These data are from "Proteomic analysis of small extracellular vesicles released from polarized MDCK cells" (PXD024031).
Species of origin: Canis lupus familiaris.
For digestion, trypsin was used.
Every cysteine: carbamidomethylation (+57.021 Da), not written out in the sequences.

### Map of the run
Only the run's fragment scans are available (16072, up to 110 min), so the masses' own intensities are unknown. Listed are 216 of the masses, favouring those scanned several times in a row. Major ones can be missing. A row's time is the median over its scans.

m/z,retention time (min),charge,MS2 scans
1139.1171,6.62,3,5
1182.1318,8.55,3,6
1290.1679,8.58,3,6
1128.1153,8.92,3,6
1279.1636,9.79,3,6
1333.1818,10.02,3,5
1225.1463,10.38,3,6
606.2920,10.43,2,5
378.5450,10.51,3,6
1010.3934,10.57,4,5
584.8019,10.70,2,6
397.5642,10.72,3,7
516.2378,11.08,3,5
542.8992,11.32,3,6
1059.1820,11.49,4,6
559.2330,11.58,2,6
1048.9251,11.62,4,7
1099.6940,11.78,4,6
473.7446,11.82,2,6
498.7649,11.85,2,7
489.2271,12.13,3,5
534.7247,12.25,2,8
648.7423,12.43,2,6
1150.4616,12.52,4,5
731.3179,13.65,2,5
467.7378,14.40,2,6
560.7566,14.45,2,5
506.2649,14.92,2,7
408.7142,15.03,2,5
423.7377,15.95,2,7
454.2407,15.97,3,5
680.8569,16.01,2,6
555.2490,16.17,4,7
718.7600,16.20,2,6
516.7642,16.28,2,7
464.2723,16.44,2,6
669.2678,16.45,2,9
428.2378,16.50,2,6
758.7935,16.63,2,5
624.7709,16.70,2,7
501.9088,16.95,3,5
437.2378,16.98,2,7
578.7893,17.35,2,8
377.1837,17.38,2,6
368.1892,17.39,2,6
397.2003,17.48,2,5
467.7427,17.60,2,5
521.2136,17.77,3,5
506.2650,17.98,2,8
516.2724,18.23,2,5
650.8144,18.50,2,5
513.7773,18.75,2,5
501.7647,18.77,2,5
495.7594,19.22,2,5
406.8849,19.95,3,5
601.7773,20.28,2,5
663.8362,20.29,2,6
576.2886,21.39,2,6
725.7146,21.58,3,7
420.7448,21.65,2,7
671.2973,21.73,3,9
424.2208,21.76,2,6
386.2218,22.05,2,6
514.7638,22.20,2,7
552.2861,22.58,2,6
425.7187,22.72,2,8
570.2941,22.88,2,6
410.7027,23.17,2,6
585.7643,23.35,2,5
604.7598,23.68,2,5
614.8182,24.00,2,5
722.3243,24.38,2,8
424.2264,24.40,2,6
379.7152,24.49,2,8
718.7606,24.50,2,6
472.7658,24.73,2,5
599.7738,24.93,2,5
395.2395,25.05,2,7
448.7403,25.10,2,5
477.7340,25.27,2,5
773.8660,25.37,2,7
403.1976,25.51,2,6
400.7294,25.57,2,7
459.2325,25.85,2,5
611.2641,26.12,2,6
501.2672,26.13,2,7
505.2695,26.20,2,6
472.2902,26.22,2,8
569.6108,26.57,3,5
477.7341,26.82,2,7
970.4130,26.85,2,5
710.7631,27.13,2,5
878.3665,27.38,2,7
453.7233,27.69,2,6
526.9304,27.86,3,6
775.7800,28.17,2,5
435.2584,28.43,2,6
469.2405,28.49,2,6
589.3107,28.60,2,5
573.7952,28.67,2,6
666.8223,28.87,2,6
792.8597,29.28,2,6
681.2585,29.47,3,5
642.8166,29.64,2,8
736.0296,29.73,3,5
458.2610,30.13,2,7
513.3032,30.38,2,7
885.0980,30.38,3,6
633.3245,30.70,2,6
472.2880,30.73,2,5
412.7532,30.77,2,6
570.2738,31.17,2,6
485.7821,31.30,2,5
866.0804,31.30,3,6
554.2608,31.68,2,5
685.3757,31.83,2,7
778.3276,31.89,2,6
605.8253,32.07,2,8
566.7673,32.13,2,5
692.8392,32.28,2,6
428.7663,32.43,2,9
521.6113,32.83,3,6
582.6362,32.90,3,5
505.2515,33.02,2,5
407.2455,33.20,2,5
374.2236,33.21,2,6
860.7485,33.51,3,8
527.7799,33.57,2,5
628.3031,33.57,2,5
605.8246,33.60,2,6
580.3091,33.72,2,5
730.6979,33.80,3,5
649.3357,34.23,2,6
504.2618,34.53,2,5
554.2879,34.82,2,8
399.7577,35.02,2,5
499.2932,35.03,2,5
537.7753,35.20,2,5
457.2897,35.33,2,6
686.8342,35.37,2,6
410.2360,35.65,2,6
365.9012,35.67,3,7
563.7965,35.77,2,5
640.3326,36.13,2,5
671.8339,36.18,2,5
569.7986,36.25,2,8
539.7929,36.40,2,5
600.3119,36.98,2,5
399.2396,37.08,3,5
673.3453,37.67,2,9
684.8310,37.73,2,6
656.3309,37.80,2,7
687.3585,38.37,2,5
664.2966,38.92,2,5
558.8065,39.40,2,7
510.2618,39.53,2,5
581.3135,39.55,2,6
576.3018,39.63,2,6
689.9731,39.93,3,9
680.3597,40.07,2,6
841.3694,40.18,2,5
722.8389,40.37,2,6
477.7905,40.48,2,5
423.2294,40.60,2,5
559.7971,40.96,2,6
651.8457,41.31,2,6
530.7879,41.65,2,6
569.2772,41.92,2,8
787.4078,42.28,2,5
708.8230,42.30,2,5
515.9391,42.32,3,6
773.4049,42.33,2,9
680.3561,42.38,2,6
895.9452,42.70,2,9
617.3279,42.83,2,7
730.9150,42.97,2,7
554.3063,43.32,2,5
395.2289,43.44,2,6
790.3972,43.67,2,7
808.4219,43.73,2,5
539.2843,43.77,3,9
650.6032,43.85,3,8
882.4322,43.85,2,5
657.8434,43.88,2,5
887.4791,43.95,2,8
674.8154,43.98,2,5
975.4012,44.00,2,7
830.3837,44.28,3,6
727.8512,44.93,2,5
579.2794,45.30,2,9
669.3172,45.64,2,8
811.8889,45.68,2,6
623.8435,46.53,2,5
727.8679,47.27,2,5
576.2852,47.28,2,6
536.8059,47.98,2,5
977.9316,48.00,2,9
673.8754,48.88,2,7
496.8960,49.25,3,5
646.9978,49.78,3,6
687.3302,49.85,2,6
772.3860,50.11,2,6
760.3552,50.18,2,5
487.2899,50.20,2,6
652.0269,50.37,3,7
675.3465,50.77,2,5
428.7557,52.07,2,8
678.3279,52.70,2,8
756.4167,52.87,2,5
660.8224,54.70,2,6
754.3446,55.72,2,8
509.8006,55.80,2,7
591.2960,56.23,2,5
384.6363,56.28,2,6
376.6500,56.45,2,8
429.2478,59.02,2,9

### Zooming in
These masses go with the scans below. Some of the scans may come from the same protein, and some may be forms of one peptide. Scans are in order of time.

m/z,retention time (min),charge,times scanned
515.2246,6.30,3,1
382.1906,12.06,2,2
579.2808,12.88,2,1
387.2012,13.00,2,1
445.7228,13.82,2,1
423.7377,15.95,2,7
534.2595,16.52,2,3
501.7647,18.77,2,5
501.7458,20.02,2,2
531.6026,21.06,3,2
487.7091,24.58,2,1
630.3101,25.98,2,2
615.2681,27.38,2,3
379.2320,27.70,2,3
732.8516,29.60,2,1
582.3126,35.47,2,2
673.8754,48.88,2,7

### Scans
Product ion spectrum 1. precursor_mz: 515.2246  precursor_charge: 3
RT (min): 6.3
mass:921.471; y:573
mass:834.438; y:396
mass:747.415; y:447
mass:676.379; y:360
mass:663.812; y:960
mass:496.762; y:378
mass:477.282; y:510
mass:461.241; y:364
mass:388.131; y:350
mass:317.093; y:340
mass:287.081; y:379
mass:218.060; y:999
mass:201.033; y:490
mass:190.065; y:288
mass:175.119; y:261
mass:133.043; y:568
Assignment: GCCSSASSAAQSSKR, very high
Protein: Choline transporter-like protein (A0A8C0QLU7)
Ions assigned: 133.043 [C(cam) immonium], 175.119 [y1], 190.065 [a2], 218.060 [b2], 461.241 [y9(2+)], 477.282 [y4], 496.762 [y10(2+)], 663.812 [y13(2+)], 676.379 [y6], 747.415 [y7], 834.438 [y8], 921.471 [y9]

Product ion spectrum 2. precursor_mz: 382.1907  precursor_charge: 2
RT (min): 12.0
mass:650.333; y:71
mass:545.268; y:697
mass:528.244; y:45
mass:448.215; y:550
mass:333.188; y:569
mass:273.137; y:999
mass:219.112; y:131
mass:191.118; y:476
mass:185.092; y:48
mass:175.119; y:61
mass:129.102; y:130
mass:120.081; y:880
Assignment: FAPDASR, high
Protein: Cytochrome P450 4A37 (CYP4A37, A0A8I3P4E2)
Ions assigned: 120.081 [F immonium], 175.119 [y1], 191.118 [a2], 219.112 [b2], 273.137 [y5(2+)], 333.188 [y3], 448.215 [y4], 528.244 [y5-NH3], 545.268 [y5]

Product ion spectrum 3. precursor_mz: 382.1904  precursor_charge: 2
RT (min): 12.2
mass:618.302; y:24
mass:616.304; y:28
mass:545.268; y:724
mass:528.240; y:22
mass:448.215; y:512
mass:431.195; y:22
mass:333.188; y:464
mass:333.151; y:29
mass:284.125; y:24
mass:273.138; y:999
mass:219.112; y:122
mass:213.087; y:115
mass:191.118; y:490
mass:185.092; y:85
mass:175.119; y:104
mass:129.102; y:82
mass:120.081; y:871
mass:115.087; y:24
Same precursor as scan 2 and at about the same time. Shared peaks include scan 2's b2, y1, y3, y4, y5 and y5(2+).
Assignment: FAPDASR, very high
Protein: Cytochrome P450 4A37 (CYP4A37, A0A8I3P4E2)
Ions assigned: 120.081 [F immonium], 175.119 [y1], 185.092 [internal-PD-CO], 191.118 [a2], 213.087 [internal-PD], 219.112 [b2], 273.138 [y5(2+)], 284.125 [internal-APD], 333.188 [y3], 431.195 [b4], 448.215 [y4], 528.240 [y5-NH3], 545.268 [y5], 616.304 [y6]

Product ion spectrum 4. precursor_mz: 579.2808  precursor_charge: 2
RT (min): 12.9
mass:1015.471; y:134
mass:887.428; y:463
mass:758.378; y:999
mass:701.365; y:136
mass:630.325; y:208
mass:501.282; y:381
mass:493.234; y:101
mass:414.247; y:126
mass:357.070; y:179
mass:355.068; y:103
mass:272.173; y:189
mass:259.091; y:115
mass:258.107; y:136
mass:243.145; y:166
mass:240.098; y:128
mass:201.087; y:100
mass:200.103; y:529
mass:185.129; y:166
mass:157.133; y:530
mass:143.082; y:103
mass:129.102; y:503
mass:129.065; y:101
Assignment: AAGAEGAESAAPR, very high
Protein: KIAA1522 (NHSL3, A0A8C0TBU4)
Ions assigned: 129.065 [internal-AG], 143.082 [b2], 200.103 [b3], 201.087 [internal-AE], 240.098 [internal-GAE-H2O], 258.107 [internal-GAE], 272.173 [y2], 414.247 [y4], 501.282 [y5], 630.325 [y6], 701.365 [y7], 758.378 [y8], 887.428 [y9], 1015.471 [y11]

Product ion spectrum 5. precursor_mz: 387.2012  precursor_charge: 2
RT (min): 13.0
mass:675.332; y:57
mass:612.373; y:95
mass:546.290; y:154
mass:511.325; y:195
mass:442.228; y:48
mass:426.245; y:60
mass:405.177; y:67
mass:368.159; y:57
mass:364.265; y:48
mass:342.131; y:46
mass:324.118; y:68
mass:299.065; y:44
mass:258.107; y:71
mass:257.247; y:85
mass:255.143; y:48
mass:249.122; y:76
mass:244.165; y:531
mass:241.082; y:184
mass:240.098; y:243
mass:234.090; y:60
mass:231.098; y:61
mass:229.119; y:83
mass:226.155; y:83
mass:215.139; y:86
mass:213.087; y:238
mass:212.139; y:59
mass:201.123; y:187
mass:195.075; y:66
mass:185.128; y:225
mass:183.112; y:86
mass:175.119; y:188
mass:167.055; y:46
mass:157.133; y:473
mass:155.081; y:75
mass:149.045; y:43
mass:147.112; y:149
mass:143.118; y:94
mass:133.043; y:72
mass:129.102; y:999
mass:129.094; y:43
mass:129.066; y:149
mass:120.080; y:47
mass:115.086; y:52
Assignment: unidentified

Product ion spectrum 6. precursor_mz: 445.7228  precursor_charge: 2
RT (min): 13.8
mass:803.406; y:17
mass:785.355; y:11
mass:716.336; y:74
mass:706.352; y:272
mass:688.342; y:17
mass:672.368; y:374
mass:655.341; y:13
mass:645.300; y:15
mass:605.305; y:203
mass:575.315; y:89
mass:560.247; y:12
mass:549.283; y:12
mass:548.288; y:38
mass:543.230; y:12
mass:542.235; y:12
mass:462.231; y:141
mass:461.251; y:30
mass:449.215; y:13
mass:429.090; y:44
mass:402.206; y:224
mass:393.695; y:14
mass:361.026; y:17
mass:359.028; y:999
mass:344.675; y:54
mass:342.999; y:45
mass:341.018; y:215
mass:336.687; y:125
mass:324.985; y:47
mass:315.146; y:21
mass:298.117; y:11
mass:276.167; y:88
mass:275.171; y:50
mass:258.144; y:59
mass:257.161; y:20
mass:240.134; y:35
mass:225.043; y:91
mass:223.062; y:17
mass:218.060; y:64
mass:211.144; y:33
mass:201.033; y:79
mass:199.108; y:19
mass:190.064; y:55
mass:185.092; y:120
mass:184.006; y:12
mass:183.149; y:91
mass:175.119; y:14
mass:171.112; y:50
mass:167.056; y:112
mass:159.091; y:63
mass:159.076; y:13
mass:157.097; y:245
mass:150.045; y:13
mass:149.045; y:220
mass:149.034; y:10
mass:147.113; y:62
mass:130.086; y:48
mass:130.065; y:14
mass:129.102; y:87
Assignment: SPTGSWQK, very high
Protein: Prostaglandin F2 receptor negative regulator (A0A8C0SDY0)
Ions assigned: 129.102 [y1-H2O], 130.086 [y1-NH3], 147.113 [y1], 157.097 [a2], 159.091 [W immonium], 185.092 [b2], 257.161 [y2-H2O], 258.144 [a3], 275.171 [y2], 344.675 [y6-H2O(2+)], 393.695 [y7-NH3(2+)], 402.206 [y7(2+)], 461.251 [y3], 548.288 [y4], 605.305 [y5], 688.342 [y6-H2O], 706.352 [y6], 803.406 [y7]

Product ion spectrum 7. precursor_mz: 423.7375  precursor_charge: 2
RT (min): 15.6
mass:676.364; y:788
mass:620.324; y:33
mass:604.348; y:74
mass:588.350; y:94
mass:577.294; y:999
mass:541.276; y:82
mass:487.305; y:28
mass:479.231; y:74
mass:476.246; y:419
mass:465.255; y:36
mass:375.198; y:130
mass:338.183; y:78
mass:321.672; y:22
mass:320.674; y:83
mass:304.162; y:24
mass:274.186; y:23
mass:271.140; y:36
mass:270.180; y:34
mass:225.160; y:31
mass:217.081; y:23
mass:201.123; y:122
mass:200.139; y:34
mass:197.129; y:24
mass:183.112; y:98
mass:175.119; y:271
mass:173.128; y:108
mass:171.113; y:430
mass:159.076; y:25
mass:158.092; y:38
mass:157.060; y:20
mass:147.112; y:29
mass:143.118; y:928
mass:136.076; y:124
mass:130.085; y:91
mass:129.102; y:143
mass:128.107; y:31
Assignment: GIVTTAER, very high
Protein: Prostaglandin F2 receptor negative regulator (A0A8C0SDY0)
Ions assigned: 143.118 [a2], 158.092 [y1-NH3], 171.113 [b2], 173.128 [internal-VT-CO], 175.119 [y1], 183.112 [internal-VT-H2O], 201.123 [internal-VT], 270.180 [b3], 304.162 [y2], 375.198 [y3], 476.246 [y4], 577.294 [y5], 676.364 [y6]

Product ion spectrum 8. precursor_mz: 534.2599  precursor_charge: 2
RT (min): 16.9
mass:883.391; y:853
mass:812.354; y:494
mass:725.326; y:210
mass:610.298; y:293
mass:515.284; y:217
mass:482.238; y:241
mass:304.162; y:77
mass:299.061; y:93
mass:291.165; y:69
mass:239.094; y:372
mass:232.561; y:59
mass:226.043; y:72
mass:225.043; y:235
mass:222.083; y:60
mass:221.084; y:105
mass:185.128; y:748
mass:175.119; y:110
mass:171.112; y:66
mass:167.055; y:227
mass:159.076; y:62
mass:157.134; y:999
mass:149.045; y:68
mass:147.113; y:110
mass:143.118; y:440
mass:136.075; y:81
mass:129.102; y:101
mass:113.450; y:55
Assignment: ALASDQGSYR, very high
Protein: Prostaglandin F2 receptor negative regulator (A0A8C0SDY0)
Ions assigned: 136.075 [Y immonium], 157.134 [a2], 159.076 [internal-AS], 175.119 [y1], 185.128 [b2], 482.238 [y4], 610.298 [y5], 725.326 [y6], 812.354 [y7], 883.391 [y8]

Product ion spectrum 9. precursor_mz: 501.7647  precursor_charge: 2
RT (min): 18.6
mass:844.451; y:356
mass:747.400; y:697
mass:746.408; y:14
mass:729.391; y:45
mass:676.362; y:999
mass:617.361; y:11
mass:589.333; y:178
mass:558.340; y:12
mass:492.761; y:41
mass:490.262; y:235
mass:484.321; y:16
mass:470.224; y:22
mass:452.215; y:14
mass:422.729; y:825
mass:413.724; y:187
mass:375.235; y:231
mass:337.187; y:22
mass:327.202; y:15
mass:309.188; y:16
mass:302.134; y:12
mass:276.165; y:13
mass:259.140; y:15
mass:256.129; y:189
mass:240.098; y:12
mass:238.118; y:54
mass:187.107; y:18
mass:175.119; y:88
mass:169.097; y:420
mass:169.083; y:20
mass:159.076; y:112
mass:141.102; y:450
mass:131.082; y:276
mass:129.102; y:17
Assignment: SAPASVDVTR, very high
Protein: Prostaglandin F2 receptor negative regulator (A0A8C0SDY0)
Ions assigned: 131.082 [a2], 141.102 [internal-AP-CO], 159.076 [b2], 169.097 [internal-AP], 175.119 [y1], 187.107 [internal-SV], 238.118 [b3-H2O], 256.129 [b3], 259.140 [y2-NH3], 276.165 [y2], 302.134 [internal-SVD], 375.235 [y3], 413.724 [y8-H2O(2+)], 422.729 [y8(2+)], 470.224 [internal-PASVD], 490.262 [y4], 492.761 [precursor-H2O(2+)], 589.333 [y5], 676.362 [y6], 729.391 [y7-H2O], 747.400 [y7], 844.451 [y8]

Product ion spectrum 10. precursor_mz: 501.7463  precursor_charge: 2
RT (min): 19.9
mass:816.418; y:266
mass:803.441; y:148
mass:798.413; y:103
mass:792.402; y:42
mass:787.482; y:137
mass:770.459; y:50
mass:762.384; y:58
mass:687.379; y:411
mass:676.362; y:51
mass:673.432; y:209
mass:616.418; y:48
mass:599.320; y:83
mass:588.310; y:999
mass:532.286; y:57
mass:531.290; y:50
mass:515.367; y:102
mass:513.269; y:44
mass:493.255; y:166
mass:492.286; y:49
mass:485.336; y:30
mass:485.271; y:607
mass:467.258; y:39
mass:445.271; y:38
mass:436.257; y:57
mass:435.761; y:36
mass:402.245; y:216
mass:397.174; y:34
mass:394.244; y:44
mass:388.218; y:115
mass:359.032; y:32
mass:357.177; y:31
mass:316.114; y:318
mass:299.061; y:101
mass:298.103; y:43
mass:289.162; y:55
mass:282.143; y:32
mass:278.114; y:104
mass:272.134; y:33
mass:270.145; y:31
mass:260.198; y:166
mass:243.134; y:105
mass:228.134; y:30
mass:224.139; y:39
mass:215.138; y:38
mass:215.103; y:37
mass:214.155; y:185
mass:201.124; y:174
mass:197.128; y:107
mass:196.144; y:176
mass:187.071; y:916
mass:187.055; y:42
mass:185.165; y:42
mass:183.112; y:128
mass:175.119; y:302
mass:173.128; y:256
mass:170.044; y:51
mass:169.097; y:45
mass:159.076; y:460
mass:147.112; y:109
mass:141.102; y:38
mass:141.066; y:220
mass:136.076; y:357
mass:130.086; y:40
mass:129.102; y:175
Assignment: GEEVGELNR, very high
Protein: 2',3'-cyclic-nucleotide 3'-phosphodiesterase (CNP, A0A8I3NGU6)
Ions assigned: 159.076 [a2], 175.119 [y1], 187.071 [b2], 215.138 [internal-EL-CO], 228.134 [internal-LN], 243.134 [internal-EL], 272.134 [y2-NH3], 289.162 [y2], 298.103 [b3-H2O], 316.114 [b3], 357.177 [internal-ELN], 397.174 [b4-H2O], 402.245 [y3], 531.290 [y4], 588.310 [y5], 687.379 [y6], 798.413 [y7-H2O], 816.418 [y7]

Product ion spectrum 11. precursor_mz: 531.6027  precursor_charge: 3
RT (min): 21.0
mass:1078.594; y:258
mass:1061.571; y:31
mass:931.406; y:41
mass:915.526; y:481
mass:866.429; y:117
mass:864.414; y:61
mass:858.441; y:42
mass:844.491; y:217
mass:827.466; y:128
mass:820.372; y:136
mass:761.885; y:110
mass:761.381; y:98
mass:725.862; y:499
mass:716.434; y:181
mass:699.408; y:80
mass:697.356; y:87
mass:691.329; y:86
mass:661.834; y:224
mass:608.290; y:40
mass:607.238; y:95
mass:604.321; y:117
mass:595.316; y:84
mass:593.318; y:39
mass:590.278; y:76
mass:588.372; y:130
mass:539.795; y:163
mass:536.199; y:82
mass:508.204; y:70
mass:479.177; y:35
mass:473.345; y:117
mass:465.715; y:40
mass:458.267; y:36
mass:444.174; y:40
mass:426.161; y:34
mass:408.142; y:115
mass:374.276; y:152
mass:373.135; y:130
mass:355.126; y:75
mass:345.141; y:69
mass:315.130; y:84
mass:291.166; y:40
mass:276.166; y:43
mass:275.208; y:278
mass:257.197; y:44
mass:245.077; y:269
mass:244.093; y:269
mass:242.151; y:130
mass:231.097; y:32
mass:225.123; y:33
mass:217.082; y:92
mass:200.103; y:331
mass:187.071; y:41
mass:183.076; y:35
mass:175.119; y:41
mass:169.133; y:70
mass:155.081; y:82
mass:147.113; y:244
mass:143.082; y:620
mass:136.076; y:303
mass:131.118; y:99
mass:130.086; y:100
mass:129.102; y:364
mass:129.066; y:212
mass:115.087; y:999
Assignment: AAGADEYAQQDVVKK, very high
Protein: 2',3'-cyclic-nucleotide 3'-phosphodiesterase (CNP, A0A8I3NGU6)
Ions assigned: 115.087 [a2], 129.066 [internal-AG], 129.102 [y1-H2O], 130.086 [y1-NH3], 136.076 [Y immonium], 143.082 [b2], 147.113 [y1], 187.071 [internal-AD], 200.103 [b3], 217.082 [internal-DE-CO], 244.093 [internal-QD], 245.077 [internal-DE], 257.197 [y2-H2O], 275.208 [y2], 315.130 [internal-AGAD], 373.135 [internal-GADE], 374.276 [y3], 408.142 [internal-DEY], 458.267 [y8(2+)], 473.345 [y4], 479.177 [internal-ADEY], 539.795 [y9(2+)], 588.372 [y5], 595.316 [y10-H2O(2+)], 604.321 [y10(2+)], 661.834 [y11(2+)], 697.356 [y12(2+)], 699.408 [y6-NH3], 716.434 [y6], 725.862 [y13(2+)], 761.381 [y14(2+)], 761.885 [y14(2+) M+1], 827.466 [y7-NH3], 844.491 [y7], 915.526 [y8], 1061.571 [y9-NH3], 1078.594 [y9]

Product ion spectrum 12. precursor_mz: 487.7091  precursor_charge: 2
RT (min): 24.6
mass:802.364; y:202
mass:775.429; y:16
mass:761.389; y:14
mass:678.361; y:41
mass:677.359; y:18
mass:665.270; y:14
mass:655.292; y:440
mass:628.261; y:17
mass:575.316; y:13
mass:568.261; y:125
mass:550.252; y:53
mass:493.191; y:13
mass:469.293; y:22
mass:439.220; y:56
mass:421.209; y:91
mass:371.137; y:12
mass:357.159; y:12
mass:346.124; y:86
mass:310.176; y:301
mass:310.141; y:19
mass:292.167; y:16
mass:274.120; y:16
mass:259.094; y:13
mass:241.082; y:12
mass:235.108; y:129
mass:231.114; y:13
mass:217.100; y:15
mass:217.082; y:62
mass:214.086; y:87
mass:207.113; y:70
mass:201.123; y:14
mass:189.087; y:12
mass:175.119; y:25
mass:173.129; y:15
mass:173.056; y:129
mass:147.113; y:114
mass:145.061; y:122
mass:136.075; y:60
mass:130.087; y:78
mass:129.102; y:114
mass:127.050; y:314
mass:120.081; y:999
Assignment: GDFSEEYK, very high
Protein: 2',3'-cyclic-nucleotide 3'-phosphodiesterase (CNP, A0A8I3NGU6)
Ions assigned: 120.081 [F immonium], 129.102 [y1-H2O], 130.087 [y1-NH3], 136.075 [Y immonium], 145.061 [a2], 147.113 [y1], 173.056 [b2], 189.087 [internal-SE-CO], 207.113 [internal-FS-CO], 217.082 [internal-SE], 235.108 [internal-FS], 241.082 [internal-EE-H2O], 259.094 [internal-EE], 292.167 [y2-H2O], 310.176 [y2], 346.124 [internal-SEE], 421.209 [y3-H2O], 439.220 [y3], 493.191 [internal-FSEE], 550.252 [y4-H2O], 568.261 [y4], 655.292 [y5], 802.364 [y6]

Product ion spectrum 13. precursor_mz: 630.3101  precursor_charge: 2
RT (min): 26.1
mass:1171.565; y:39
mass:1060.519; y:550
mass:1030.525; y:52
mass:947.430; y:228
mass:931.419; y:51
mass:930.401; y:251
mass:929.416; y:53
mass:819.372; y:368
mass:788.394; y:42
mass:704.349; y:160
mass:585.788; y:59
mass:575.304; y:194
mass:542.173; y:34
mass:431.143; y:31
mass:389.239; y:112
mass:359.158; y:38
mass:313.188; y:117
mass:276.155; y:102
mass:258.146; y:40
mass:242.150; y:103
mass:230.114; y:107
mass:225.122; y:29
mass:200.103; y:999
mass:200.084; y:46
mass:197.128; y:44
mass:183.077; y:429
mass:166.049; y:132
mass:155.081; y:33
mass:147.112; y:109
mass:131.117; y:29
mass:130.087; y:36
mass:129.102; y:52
Assignment: AQLQDEGELEK, very high
Protein: Cytochrome P450 4A37 (CYP4A37, A0A8I3P4E2)
Ions assigned: 129.102 [y1-H2O], 130.087 [y1-NH3], 147.112 [y1], 183.077 [b2-NH3], 200.103 [b2], 242.150 [internal-QL], 258.146 [y2-H2O], 276.155 [y2], 313.188 [b3], 389.239 [y3], 431.143 [internal-DEGE], 575.304 [y5], 585.788 [y10-H2O(2+)], 704.349 [y6], 819.372 [y7], 929.416 [y8-H2O], 930.401 [y8-NH3], 947.430 [y8], 1060.519 [y9]

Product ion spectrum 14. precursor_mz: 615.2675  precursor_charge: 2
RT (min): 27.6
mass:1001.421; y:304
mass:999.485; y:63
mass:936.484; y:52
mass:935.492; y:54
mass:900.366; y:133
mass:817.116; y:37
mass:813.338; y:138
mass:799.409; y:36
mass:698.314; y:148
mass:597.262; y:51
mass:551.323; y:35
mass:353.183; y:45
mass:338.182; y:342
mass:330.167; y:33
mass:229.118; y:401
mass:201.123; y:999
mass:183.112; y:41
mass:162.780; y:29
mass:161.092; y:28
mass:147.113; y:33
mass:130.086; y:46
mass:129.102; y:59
Assignment: DITSDTSGDYR, very high
Protein: Annexin (A0A8C0Q5K3)
Ions assigned: 201.123 [a2], 229.118 [b2], 330.167 [b3], 338.182 [y2], 597.262 [y5], 698.314 [y6], 813.338 [y7], 900.366 [y8], 1001.421 [y9]

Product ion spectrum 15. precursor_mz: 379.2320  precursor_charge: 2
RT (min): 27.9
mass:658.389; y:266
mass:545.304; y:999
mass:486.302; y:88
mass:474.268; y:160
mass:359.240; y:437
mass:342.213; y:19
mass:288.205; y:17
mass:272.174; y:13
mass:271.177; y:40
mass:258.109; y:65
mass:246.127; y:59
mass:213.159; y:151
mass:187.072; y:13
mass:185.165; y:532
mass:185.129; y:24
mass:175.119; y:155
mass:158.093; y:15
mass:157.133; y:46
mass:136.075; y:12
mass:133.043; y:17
Assignment: VLADALR, very high
Protein: Prostaglandin F2 receptor negative regulator (A0A8C0SDY0)
Ions assigned: 157.133 [internal-LA-CO], 158.093 [y1-NH3], 175.119 [y1], 185.129 [internal-LA], 185.165 [a2], 187.072 [internal-AD], 213.159 [b2], 258.109 [internal-ADA], 271.177 [y2-NH3], 288.205 [y2], 342.213 [y3-NH3], 359.240 [y3], 474.268 [y4], 545.304 [y5], 658.389 [y6]

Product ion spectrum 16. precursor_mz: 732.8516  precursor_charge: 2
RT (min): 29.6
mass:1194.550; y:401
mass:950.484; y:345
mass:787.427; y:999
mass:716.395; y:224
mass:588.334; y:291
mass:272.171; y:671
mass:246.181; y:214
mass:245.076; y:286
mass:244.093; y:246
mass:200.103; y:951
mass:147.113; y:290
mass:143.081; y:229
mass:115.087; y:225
Compared with scan 11, the neutral mass is about 128.10 Da lighter. The peaks in common include that scan's b2, b3 and y1. Shifted by that mass: scan 11's y3 to 246.181 (y2 here), y6 to 588.334 (y5 here), y7 to 716.395 (y6 here), y8 to 787.427 (y7 here), y9 to 950.484 (y8 here).
Assignment: AAGADEYAQQDVVK, very high
Protein: 2',3'-cyclic-nucleotide 3'-phosphodiesterase (CNP, A0A8I3NGU6)
Ions assigned: 115.087 [a2], 143.081 [b2], 147.113 [y1], 200.103 [b3], 244.093 [internal-QD], 245.076 [internal-DE], 246.181 [y2], 588.334 [y5], 716.395 [y6], 787.427 [y7], 950.484 [y8], 1194.550 [y10]

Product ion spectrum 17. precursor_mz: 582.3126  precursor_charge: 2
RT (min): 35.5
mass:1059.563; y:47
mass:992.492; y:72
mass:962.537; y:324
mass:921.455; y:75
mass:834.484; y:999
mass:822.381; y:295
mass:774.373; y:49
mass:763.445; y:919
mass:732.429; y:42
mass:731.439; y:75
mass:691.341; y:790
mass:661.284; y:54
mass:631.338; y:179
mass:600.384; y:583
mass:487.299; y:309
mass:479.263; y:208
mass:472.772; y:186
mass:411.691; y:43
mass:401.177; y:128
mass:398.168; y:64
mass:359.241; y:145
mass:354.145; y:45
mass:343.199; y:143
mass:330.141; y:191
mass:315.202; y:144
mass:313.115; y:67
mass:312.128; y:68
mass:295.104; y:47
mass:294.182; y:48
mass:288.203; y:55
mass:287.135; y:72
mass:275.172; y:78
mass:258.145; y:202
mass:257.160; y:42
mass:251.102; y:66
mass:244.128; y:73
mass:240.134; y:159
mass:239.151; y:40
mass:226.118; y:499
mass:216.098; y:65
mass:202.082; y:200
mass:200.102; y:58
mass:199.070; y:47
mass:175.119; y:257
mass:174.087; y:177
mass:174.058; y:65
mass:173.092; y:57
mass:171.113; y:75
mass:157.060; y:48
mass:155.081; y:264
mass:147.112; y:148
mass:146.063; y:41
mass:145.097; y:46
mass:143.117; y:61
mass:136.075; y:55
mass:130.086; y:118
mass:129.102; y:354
Assignment: NSQAYIQAIR, very high
Protein: Cytochrome P450 4A37 (CYP4A37, A0A8I3P4E2)
Ions assigned: 136.075 [Y immonium], 174.087 [a2], 175.119 [y1], 200.102 [internal-QA], 202.082 [b2], 216.098 [internal-SQ], 287.135 [internal-SQA], 288.203 [y2], 312.128 [b3-H2O], 313.115 [b3-NH3], 330.141 [b3], 359.241 [y3], 401.177 [b4], 487.299 [y4], 600.384 [y5], 763.445 [y6], 834.484 [y7], 962.537 [y8]
Probably mixed in: ATAVMPDGQFK [z=2] - 147.112 [y1], 173.092 [b2], 244.128 [b3], 294.182 [y2], 343.199 [b4], 479.263 [y4], 691.341 [y6], 822.381 [y7], 921.455 [y8], 992.492 [y9]

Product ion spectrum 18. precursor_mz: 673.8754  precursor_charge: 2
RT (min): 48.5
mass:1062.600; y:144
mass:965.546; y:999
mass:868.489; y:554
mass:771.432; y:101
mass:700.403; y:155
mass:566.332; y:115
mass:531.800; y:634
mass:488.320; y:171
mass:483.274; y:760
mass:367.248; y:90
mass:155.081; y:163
Assignment: VGAGPPPAPDLSLR, high
Protein: Prostaglandin F2 receptor negative regulator (A0A8C0SDY0)
Ions assigned: 155.081 [internal-GP], 483.274 [y9(2+)], 488.320 [y4], 531.800 [y10(2+)], 700.403 [y6], 771.432 [y7], 868.489 [y8], 965.546 [y9], 1062.600 [y10]

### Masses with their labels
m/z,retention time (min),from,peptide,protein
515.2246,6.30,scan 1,GCCSSASSAAQSSKR,Choline transporter-like protein (A0A8C0QLU7)
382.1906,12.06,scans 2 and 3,FAPDASR,CYP4A37
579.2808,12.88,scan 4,AAGAEGAESAAPR,NHSL3
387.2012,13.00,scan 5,no label,-
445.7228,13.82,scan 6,SPTGSWQK,Prostaglandin F2 receptor negative regulator (A0A8C0SDY0)
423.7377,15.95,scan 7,GIVTTAER,Prostaglandin F2 receptor negative regulator (A0A8C0SDY0)
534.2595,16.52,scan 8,ALASDQGSYR,Prostaglandin F2 receptor negative regulator (A0A8C0SDY0)
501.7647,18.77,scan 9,SAPASVDVTR,Prostaglandin F2 receptor negative regulator (A0A8C0SDY0)
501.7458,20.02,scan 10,GEEVGELNR,CNP
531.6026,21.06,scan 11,AAGADEYAQQDVVKK,CNP
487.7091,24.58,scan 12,GDFSEEYK,CNP
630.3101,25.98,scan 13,AQLQDEGELEK,CYP4A37
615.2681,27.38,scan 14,DITSDTSGDYR,Annexin (A0A8C0Q5K3)
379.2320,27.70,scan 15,VLADALR,Prostaglandin F2 receptor negative regulator (A0A8C0SDY0)
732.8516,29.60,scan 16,AAGADEYAQQDVVK,CNP
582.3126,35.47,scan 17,NSQAYIQAIR,CYP4A37
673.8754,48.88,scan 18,VGAGPPPAPDLSLR,Prostaglandin F2 receptor negative regulator (A0A8C0SDY0)

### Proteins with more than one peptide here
- Scans 2, 3, 13 and 17: 3 peptides of Cytochrome P450 4A37 (CYP4A37, A0A8I3P4E2). These scans cover residues 213-222, 272-282 and 436-442 of its 541 residues.
- Scans 6, 7, 8, 9, 15 and 18: 6 peptides of Prostaglandin F2 receptor negative regulator (A0A8C0SDY0). These scans cover residues 140-160, 237-246, 394-403, 752-759 and 800-807 of its 896 residues.
- Scans 10, 11, 12 and 16: 4 peptides of 2',3'-cyclic-nucleotide 3'-phosphodiesterase (CNP, A0A8I3NGU6). These scans cover residues 94-101, 261-275 and 360-368 of its 420 residues.